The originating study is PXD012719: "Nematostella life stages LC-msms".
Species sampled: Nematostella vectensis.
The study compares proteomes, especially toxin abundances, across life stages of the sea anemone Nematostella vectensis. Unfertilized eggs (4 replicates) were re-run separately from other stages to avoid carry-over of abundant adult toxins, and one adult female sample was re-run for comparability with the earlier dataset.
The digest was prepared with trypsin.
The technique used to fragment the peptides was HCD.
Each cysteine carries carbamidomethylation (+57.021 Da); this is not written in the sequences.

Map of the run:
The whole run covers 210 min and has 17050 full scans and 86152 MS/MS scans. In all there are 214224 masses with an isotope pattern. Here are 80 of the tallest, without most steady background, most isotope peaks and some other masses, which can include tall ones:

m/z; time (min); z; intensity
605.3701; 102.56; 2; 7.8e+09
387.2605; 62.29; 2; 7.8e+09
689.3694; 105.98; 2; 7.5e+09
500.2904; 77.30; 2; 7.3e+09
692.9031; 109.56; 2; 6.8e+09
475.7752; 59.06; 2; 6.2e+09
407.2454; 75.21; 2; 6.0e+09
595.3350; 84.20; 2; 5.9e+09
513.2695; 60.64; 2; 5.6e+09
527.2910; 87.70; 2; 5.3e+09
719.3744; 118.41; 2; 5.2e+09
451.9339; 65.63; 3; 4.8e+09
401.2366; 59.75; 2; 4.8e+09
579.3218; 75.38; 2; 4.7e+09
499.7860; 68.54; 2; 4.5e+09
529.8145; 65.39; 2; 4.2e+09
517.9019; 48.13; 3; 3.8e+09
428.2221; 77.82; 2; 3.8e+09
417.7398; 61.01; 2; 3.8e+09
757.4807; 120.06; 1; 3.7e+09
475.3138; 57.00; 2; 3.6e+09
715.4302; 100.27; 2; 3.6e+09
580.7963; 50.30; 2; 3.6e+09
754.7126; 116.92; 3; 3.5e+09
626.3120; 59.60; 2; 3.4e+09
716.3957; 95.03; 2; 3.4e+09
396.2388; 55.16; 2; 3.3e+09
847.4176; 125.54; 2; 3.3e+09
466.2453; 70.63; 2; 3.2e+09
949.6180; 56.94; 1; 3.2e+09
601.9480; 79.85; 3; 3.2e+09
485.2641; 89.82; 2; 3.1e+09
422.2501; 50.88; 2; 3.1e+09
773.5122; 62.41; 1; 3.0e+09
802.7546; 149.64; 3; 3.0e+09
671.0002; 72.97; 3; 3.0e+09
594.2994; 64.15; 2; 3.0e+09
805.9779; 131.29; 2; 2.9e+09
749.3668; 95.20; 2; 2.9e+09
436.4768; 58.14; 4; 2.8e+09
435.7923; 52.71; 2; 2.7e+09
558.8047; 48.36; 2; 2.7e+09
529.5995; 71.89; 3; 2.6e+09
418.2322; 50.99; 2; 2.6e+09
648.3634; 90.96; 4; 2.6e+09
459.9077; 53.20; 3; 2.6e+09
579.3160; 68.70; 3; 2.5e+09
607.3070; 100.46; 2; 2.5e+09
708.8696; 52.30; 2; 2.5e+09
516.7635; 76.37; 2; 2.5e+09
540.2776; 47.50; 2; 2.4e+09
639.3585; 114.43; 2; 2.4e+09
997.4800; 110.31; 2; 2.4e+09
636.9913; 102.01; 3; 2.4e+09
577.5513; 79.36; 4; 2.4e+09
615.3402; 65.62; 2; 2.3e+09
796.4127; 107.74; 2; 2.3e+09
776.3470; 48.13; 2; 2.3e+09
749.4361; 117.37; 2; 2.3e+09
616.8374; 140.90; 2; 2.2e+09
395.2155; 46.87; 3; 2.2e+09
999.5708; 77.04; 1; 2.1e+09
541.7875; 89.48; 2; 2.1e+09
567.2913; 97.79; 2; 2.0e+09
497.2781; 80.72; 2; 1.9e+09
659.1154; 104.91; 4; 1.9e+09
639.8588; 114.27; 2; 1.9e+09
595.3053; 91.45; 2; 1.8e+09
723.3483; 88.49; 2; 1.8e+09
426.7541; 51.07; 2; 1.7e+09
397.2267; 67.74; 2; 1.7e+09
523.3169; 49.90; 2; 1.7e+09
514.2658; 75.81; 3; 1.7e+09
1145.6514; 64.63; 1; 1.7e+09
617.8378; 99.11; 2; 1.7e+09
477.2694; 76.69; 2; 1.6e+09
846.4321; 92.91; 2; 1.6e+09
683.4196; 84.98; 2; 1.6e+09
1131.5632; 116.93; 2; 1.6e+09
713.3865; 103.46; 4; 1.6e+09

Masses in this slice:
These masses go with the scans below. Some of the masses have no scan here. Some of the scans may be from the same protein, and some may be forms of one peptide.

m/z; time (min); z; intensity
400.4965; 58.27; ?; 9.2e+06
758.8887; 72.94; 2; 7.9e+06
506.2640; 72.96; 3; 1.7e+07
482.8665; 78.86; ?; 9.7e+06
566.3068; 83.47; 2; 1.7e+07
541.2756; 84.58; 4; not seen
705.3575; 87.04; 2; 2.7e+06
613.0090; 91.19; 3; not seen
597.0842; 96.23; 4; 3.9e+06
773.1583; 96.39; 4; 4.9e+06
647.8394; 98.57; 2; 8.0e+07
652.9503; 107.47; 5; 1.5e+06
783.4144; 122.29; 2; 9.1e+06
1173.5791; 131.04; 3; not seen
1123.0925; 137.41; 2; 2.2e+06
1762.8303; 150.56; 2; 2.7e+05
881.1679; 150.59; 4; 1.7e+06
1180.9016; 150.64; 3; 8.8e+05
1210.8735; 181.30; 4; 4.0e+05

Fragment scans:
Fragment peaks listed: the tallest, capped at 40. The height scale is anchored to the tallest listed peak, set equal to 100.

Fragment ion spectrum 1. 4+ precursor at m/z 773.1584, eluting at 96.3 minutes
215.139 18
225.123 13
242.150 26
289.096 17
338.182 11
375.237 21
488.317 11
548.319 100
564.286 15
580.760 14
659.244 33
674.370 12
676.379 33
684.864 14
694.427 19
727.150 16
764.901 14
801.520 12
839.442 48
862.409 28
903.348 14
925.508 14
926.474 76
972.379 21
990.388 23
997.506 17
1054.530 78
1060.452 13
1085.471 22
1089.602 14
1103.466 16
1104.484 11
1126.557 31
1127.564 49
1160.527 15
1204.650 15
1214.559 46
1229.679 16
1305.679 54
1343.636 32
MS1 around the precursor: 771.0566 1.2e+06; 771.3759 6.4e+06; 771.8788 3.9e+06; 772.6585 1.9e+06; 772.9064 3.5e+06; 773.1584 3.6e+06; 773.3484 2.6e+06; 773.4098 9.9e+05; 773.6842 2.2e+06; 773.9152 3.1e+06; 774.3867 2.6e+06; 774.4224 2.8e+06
Annotated peaks:
y6: 694.43
y9: 925.51
b2-H2O: 225.12
a2: 215.14
Rank 1: ELGKDFSLKEFHYQLLSQGSSPLSHLK as its M+1 isotope
Conf.: uncertain, 55%
Lower-ranked matches: other, uncertain, 45%
Protein: DUF885 domain-containing protein (NEMVEDRAFT_v1g243116, A7S620), if the peptide is right

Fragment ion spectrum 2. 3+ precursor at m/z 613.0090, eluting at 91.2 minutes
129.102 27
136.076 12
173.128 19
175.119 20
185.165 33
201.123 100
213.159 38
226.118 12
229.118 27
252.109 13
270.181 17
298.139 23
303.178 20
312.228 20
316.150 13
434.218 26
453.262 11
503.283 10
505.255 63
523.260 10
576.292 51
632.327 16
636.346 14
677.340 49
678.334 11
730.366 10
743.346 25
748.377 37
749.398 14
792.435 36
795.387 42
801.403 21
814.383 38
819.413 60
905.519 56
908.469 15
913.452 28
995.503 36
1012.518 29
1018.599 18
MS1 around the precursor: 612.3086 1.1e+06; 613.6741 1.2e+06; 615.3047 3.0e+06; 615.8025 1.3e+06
Annotated peaks:
y1: 175.12
y3: 303.18
y4: 434.22
y5: 505.26
y6: 576.29
y7: 677.34
y8: 748.38
y9: 819.41
b3: 270.18
b8: 792.44
b9: 905.52
b9 2+: 453.26
b10: 1018.60
y8-H2O: 730.37
y9-H2O: 801.40
a2: 129.10
int. IS-CO: 173.13
int. VI-CO: 185.17
int. IS: 201.12
int. VI: 213.16
Rank 1: GVIISHANLLAATAAMGAR
Conf.: secure, 99%
Protein: long-chain-fatty-acid--CoA ligase (NEMVEDRAFT_v1g195566, A7T2D4)

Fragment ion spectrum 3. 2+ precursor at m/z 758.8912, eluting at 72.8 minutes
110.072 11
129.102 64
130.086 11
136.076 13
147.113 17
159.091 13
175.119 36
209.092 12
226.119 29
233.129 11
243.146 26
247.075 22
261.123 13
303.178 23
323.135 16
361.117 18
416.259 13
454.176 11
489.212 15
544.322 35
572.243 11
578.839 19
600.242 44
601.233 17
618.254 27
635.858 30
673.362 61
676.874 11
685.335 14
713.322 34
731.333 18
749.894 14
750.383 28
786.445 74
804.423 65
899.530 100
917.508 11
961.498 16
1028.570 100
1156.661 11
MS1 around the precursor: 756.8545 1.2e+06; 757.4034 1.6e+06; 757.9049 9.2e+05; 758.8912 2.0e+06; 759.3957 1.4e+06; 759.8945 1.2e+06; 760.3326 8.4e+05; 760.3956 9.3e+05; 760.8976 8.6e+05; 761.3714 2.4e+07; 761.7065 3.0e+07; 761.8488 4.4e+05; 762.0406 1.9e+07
Annotated peaks:
y1: 175.12
y2: 303.18
y4: 544.32
y5: 673.36
y6: 786.45
y7: 899.53
y10 2+: 635.86
b2: 247.08
b5: 618.25
b6: 731.33
b5-H2O: 600.24
b5-NH3: 601.23
b6-H2O: 713.32
parent-H2O 2+: 749.89
parent-NH3 2+: 750.38
int. NK: 243.15
Rank 1: [+42.0106]-GM[+15.9949]ENKIIELQQR
Conf.: uncertain, 60%
Lower-ranked matches: [+42.0106]-GM[+15.9949]NEKIIELQQR, outside chance, 25%
The order of two neighbouring residues is in doubt.
Protein: Uncharacterized protein (NEMVEDRAFT_v1g20072, A7S3A8), if the peptide is right

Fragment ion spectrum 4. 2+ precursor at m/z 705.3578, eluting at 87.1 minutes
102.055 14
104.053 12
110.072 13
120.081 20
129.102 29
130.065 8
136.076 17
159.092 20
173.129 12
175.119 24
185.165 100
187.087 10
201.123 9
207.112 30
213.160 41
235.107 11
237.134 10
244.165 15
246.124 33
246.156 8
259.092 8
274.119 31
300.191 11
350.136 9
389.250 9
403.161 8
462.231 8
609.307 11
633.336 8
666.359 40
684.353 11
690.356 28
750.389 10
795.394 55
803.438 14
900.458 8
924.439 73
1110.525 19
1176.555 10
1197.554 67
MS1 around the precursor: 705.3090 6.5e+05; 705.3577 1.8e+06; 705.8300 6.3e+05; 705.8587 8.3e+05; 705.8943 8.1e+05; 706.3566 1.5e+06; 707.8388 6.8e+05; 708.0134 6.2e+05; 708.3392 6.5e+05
Annotated peaks:
y1: 175.12
y3: 389.25
y6: 666.36
y7: 795.39
y8: 924.44
y9: 1110.53
y10: 1197.55
b2: 213.16
b3: 300.19
a2: 185.17
int. SW-CO: 246.12
int. EE: 259.09
int. SW: 274.12
int. SWE: 403.16
Imm-E: 102.06
Imm-Y: 136.08
Imm-W: 159.09
Rank 1: LVSWEEGGYTIR
Conf.: secure, 99%
Protein: long-chain-fatty-acid--CoA ligase (NEMVEDRAFT_v1g195566, A7T2D4)

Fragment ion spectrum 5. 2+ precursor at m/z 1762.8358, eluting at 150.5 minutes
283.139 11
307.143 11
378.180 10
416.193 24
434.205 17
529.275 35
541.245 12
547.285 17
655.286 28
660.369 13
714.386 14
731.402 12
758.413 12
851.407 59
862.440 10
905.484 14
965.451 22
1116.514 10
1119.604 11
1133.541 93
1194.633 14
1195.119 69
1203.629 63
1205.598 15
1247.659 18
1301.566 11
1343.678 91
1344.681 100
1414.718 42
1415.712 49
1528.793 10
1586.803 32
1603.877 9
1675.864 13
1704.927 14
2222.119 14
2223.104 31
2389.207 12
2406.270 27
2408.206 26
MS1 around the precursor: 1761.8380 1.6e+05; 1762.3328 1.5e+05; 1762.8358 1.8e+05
Annotated peaks:
y2: 307.14
y3: 378.18
y4: 541.25
y5: 655.29
y7: 851.41
y8: 965.45
y10: 1133.54
y12: 1343.68
y13: 1414.72
y20: 2222.12
b4: 434.21
b5: 547.29
b6: 660.37
b7: 731.40
b8: 862.44
y10-NH3: 1116.51
b4-H2O: 416.19
b5-H2O: 529.28
b7-NH3: 714.39
int. PAN: 283.14
y12 13C: 1344.68
y13 13C: 1415.71
y20 13C: 2223.10
Rank 1: NAFTIIAMCDYPYATDFLAPLPANPVNYACK as its M+3 isotope
Conf.: secure, 99%
Protein: Dipeptidyl peptidase 2 (NEMVEDRAFT_v1g84126, A7RK54)

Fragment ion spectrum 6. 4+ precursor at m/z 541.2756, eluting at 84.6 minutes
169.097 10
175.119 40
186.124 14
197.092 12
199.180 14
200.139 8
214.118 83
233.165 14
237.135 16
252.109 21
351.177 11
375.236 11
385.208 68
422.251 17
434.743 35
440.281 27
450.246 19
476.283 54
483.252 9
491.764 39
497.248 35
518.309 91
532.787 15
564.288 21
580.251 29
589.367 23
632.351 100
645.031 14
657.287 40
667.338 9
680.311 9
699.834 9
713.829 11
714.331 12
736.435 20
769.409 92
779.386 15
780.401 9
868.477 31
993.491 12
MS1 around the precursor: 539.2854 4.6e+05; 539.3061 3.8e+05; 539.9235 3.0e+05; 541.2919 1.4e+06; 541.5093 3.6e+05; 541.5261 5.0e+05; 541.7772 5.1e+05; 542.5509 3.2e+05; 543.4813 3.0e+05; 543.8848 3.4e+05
Annotated peaks:
y1: 175.12
y3: 375.24
y4: 476.28
y5: 589.37
y6: 736.44
b7: 714.33
b11 2+: 580.25
b13 2+: 657.29
b14 2+: 713.83
a3: 200.14
Rank 1: GGIDHPHIGCDPGIFITTVR
Conf.: probable, 90%
Protein: PDZ domain-containing protein (NEMVEDRAFT_v1g239679, A7RNZ6)

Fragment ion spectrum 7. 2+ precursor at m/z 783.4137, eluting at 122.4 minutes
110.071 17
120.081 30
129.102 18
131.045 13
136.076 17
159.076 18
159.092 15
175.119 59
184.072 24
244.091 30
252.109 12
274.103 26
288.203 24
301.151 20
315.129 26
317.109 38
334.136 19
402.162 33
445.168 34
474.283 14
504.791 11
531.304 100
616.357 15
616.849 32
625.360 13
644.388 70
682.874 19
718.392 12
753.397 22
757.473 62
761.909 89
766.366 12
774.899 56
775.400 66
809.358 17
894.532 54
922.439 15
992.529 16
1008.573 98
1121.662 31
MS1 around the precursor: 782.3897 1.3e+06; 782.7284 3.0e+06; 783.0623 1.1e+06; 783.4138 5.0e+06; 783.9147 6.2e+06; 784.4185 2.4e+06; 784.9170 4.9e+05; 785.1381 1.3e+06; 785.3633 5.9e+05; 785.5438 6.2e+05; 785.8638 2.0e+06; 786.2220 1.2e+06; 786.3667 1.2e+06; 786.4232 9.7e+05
Annotated peaks:
y1: 175.12
y2: 288.20
y3: 474.28
y4: 531.30
y5: 644.39
y6: 757.47
y7: 894.53
y8: 1008.57
y8 2+: 504.79
y9: 1121.66
y10 2+: 625.36
y11 2+: 682.87
y12 2+: 718.39
b1: 131.05
b3: 317.11
b4: 445.17
b7: 809.36
b8: 922.44
y10-NH3 2+: 616.85
b2-H2O: 184.07
parent-NH3 2+: 774.90
int. DQ: 244.09
int. NH: 252.11
int. ADQ: 315.13
Imm-H: 110.07
Imm-W: 159.09
parent-NH3 2+ 13C: 775.40
Rank 1: [+43.0058]-SADQINHLIGWIR
Conf.: probable, 90%
Protein: Dipeptidyl peptidase 2 (NEMVEDRAFT_v1g84126, A7RK54)

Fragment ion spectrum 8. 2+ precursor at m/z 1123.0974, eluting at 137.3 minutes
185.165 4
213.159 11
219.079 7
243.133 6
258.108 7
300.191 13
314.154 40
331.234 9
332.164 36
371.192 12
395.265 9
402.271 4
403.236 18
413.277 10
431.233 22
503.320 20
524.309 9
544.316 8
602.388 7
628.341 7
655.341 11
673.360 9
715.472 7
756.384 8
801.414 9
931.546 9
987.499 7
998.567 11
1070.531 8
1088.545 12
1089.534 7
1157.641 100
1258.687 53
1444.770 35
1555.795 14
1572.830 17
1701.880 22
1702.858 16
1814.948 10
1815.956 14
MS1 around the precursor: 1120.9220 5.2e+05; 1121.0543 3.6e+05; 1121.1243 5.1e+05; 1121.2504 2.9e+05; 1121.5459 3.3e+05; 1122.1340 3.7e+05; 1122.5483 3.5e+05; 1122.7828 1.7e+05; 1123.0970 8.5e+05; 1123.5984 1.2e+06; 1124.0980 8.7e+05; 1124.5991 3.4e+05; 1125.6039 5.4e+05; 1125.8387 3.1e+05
Annotated peaks:
y3: 331.23
y4: 402.27
y5: 503.32
y6: 602.39
y7: 715.47
y9: 931.55
y11: 1157.64
y12: 1258.69
y13: 1444.77
y14: 1572.83
y15: 1701.88
y16: 1814.95
b2: 219.08
b3: 332.16
b4: 431.23
b5: 544.32
b6: 673.36
b7: 801.41
b8: 987.50
b9: 1088.55
y14-NH3: 1555.80
b3-H2O: 314.15
b9-H2O: 1070.53
a4: 403.24
int. LV-CO: 185.17
int. LV: 213.16
int. LE: 243.13
int. EQ: 258.11
int. SLV: 300.19
int. LEQ: 371.19
int. SLVL: 413.28
y16 13C: 1815.96
Rank 1: MSLVLEQWTPESELVTAALK
Conf.: secure, 99%
Protein: long-chain-fatty-acid--CoA ligase (NEMVEDRAFT_v1g195566, A7T2D4)

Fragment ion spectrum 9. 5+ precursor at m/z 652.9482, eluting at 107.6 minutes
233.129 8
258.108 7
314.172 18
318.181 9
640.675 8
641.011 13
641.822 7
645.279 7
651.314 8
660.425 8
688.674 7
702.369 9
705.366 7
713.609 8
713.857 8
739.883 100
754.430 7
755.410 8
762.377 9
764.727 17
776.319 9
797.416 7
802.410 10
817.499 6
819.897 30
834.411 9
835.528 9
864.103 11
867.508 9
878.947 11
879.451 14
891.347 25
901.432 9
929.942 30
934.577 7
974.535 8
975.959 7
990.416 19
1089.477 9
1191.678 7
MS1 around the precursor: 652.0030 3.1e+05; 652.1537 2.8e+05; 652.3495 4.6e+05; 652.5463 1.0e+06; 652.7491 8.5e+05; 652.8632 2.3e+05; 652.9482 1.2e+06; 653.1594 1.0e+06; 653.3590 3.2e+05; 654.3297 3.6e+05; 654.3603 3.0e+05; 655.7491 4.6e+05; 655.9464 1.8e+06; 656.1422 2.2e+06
Annotated peaks:
y20 3+: 764.73
b7: 754.43
b8: 867.51
b12: 1191.68
Rank 1: IQARPTSLVPGAPYRDVEHFDALVTTLYK as its M+3 isotope
Conf.: outside chance, 30%
Lower-ranked matches: other, favoured, 70%
Protein: long-chain-fatty-acid--CoA ligase (NEMVEDRAFT_v1g195566, A7T2D4), if the peptide is right

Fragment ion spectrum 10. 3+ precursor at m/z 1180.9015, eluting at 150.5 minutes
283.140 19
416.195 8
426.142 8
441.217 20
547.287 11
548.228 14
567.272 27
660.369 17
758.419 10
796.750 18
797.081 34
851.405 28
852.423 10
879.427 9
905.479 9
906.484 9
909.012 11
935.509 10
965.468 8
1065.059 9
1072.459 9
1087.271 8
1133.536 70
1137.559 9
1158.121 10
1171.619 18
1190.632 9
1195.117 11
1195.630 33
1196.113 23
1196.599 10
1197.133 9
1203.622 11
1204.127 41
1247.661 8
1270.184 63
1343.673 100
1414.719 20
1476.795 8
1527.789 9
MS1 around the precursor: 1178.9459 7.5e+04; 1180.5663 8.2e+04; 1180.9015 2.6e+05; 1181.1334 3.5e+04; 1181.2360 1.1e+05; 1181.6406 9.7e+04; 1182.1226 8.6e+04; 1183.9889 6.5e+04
Annotated peaks:
y7: 851.41
y10: 1133.54
y10 2+: 567.27
y12: 1343.67
y13: 1414.72
y14: 1527.79
b5: 547.29
b6: 660.37
b4-H2O: 416.20
int. PAN: 283.14
Rank 1: NAFTIIAM[+15.9949]CDYPYATDFLAPLPANPVNYACK as its M+3 isotope
Conf.: probable, 90%
Protein: Dipeptidyl peptidase 2 (NEMVEDRAFT_v1g84126, A7RK54)

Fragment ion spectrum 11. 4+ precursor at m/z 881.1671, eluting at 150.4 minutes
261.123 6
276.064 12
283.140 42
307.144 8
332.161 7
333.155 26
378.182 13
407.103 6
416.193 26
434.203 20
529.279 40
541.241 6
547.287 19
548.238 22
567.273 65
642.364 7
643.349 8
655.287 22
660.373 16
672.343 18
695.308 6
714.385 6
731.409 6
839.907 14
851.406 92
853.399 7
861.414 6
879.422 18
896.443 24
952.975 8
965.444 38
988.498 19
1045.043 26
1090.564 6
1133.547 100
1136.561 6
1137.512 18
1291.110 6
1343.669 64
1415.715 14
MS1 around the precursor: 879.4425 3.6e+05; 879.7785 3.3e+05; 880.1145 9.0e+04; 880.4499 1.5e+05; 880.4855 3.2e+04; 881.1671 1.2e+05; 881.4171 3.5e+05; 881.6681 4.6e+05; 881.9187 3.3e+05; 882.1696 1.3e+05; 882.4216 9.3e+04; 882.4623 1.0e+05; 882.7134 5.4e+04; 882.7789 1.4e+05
Annotated peaks:
y2: 307.14
y3: 378.18
y4: 541.24
y5: 655.29
y7: 851.41
y8: 965.44
y10: 1133.55
y10 2+: 567.27
y12: 1343.67
y12 2+: 672.34
b3: 333.16
b4: 434.20
b5: 547.29
b6: 660.37
b7: 731.41
b10: 1137.51
b4-H2O: 416.19
b5-H2O: 529.28
b6-H2O: 642.36
b6-NH3: 643.35
b7-NH3: 714.39
int. YP: 261.12
int. CD: 276.06
int. PAN: 283.14
int. PYA: 332.16
int. MCD: 407.10
int. PYATD: 548.24
int. PYATDF: 695.31
Rank 1: NAFTIIAMCDYPYATDFLAPLPANPVNYACK
Conf.: probable, 90%
Protein: Dipeptidyl peptidase 2 (NEMVEDRAFT_v1g84126, A7RK54)

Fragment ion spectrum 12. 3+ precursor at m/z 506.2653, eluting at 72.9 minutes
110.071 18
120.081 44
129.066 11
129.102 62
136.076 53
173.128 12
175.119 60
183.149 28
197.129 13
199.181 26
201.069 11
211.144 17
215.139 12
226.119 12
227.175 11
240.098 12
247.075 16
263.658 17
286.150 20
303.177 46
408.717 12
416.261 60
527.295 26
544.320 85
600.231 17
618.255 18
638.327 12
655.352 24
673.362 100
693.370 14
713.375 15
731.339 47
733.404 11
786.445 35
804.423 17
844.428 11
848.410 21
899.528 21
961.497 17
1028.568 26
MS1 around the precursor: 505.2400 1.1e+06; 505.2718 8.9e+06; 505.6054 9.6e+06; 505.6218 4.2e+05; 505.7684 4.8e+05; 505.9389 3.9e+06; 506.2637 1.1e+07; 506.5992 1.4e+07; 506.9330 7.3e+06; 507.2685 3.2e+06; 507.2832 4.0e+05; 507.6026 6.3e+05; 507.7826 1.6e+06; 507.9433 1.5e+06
Annotated peaks:
y1: 175.12
y2: 303.18
y4: 544.32
y5: 673.36
y6: 786.45
y7: 899.53
b2: 247.08
b5: 618.26
b6: 731.34
b7: 844.43
y2-NH3: 286.15
y4-NH3: 527.30
y5-H2O: 655.35
int. II-CO: 199.18
int. II: 227.18
Rank 1: [+42.0106]-GM[+15.9949]ENKIIELQQR
Conf.: favoured, 80%
Lower-ranked matches: [+42.0106]-GM[+15.9949]ENKIIEQLQR, outside chance, 5%
The order of two neighbouring residues is in doubt.
Protein: Uncharacterized protein (NEMVEDRAFT_v1g20072, A7S3A8), if the peptide is right

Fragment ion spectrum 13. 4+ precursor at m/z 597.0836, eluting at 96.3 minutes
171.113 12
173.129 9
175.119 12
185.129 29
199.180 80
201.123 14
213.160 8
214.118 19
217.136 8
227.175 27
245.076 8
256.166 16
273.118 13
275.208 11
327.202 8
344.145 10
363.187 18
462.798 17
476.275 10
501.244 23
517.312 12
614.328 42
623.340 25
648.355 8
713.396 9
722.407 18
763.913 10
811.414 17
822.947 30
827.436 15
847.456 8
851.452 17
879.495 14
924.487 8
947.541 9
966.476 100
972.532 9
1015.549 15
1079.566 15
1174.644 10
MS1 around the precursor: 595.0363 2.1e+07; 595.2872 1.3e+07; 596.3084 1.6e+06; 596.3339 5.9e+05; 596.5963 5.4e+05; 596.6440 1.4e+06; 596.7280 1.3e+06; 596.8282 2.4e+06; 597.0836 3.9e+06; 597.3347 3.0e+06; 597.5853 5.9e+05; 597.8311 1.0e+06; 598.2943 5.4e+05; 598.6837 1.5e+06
Annotated peaks:
y2: 275.21
y5: 517.31
y6: 648.36
y7: 811.41
y10: 1174.64
y14 2+: 822.95
y15 2+: 879.50
y18 2+: 1015.55
b2: 185.13
b3: 256.17
y13-NH3 2+: 763.91
int. SGQ: 273.12
Rank 1: LAAVSGQLTQLQHIIYMGNAKK as its M+1 isotope
Conf.: secure, 99%
Protein: long-chain-fatty-acid--CoA ligase (NEMVEDRAFT_v1g195566, A7T2D4)

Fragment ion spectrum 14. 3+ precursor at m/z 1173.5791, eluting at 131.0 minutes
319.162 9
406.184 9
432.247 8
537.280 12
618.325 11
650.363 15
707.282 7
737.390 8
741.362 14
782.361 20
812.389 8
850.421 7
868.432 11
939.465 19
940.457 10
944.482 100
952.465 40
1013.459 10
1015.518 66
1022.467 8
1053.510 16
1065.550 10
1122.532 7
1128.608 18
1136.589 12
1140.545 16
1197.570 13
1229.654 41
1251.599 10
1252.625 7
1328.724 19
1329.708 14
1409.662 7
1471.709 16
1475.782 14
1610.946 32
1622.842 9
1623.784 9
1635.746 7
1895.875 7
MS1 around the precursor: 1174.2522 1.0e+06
Annotated peaks:
y3: 319.16
y4: 432.25
y5: 618.33
y8: 944.48
y9: 1015.52
y10: 1128.61
y11: 1229.65
y12: 1328.72
y13: 1475.78
y14: 1622.84
b6: 537.28
b7: 650.36
b8: 737.39
b9: 868.43
b10: 939.47
b11: 1053.51
b12: 1140.55
b13: 1197.57
b17: 1623.78
b17 2+: 812.39
b20: 1895.88
b5-H2O: 406.18
b9-H2O: 850.42
b12-H2O: 1122.53
b21-NH3 2+: 1013.46
int. PTQWLD: 741.36
Rank 1: HTGAGILSMANSGPNTNGSQFFVTLAPTQWLDGK as its M+1 isotope
Conf.: probable, 85%
Lower-ranked matches: HTGAGILSMANSGPNTN[+0.9840]GSQFFVTLAPTQWLDGK, outside chance, 10%; HTGAGILSMANSGPN[+0.9840]TNGSQFFVTLAPTQWLDGK, outside chance, 5%
The 1 Da shift has two readings: isotope or deamidation.
Protein: Peptidyl-prolyl cis-trans isomerase (NEMVEDRAFT_v1g235575, A7SJU0)

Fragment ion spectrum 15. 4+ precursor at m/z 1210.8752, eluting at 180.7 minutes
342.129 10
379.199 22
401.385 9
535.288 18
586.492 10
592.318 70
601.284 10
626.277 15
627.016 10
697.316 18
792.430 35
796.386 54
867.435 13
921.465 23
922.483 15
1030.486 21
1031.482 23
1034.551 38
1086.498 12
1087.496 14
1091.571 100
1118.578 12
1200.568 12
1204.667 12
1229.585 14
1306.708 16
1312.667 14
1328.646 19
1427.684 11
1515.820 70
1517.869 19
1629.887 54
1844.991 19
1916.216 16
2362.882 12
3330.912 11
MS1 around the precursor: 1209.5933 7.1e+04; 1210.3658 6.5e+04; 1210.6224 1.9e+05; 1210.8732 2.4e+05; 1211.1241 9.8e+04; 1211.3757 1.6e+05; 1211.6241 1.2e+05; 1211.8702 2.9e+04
Annotated peaks: none made
Rank 1: unassigned

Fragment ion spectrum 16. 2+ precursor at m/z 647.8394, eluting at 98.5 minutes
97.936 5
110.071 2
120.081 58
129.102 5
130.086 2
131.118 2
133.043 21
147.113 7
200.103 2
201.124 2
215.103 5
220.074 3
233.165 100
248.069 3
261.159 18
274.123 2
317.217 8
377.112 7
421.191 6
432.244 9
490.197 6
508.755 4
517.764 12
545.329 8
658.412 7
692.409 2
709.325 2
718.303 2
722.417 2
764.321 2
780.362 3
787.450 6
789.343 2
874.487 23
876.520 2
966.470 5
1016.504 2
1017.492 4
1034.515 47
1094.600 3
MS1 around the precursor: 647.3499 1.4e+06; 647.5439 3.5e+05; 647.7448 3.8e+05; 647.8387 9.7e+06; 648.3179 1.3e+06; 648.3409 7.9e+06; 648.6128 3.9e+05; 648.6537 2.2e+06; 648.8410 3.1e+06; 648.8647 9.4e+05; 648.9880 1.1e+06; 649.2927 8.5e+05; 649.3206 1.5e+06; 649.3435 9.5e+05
Annotated peaks: none made
Rank 1: no peptide assigned

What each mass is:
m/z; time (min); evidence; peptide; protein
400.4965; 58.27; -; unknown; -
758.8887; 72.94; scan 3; [+42.0106]-GM[+15.9949]ENKIIELQQR (uncertain); Uncharacterized protein (A7S3A8), if the peptide is right
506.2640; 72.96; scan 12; [+42.0106]-GM[+15.9949]ENKIIELQQR (uncertain); Uncharacterized protein (A7S3A8), if the peptide is right
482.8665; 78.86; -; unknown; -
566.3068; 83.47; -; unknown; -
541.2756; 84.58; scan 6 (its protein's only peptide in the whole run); GGIDHPHIGCDPGIFITTVR; PDZ domain-containing protein (A7RNZ6) (rests on one peptide)
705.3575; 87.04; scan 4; LVSWEEGGYTIR; long-chain-fatty-acid--CoA ligase (A7T2D4)
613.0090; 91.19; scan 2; GVIISHANLLAATAAMGAR; long-chain-fatty-acid--CoA ligase (A7T2D4)
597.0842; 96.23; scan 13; LAAVSGQLTQLQHIIYMGNAKK as its M+1 isotope; long-chain-fatty-acid--CoA ligase (A7T2D4)
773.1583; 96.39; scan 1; ELGKDFSLKEFHYQLLSQGSSPLSHLK as its M+1 isotope (uncertain); DUF885 domain-containing protein (A7S620), if the peptide is right
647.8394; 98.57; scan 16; unknown; -
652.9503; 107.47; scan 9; IQARPTSLVPGAPYRDVEHFDALVTTLYK as its M+3 isotope (only a guess); long-chain-fatty-acid--CoA ligase (A7T2D4), if the peptide is right
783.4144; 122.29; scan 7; [+43.0058]-SADQINHLIGWIR; Dipeptidyl peptidase 2 (A7RK54)
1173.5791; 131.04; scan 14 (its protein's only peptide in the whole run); HTGAGILSMANSGPNTNGSQFFVTLAPTQWLDGK as its M+1 isotope; Peptidyl-prolyl cis-trans isomerase (A7SJU0) (rests on one peptide)
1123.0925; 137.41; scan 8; MSLVLEQWTPESELVTAALK; long-chain-fatty-acid--CoA ligase (A7T2D4)
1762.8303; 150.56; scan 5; NAFTIIAMCDYPYATDFLAPLPANPVNYACK as its M+3 isotope; Dipeptidyl peptidase 2 (A7RK54)
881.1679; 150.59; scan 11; NAFTIIAMCDYPYATDFLAPLPANPVNYACK; Dipeptidyl peptidase 2 (A7RK54)
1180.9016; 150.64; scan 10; NAFTIIAM[+15.9949]CDYPYATDFLAPLPANPVNYACK as its M+3 isotope; Dipeptidyl peptidase 2 (A7RK54)
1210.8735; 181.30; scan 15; unknown; -

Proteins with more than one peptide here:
- Scans 2, 4, 8 and 13: 4 peptides of long-chain-fatty-acid--CoA ligase (NEMVEDRAFT_v1g195566, A7T2D4). These scans cover residues 209-230, 284-302, 497-508 and 670-689 of its 708 residues. Scan 9 may belong here too.
- Scans 5, 7, 10 and 11: 2 peptides of Dipeptidyl peptidase 2 (NEMVEDRAFT_v1g84126, A7RK54). These scans cover residues 222-265 of its 446 residues.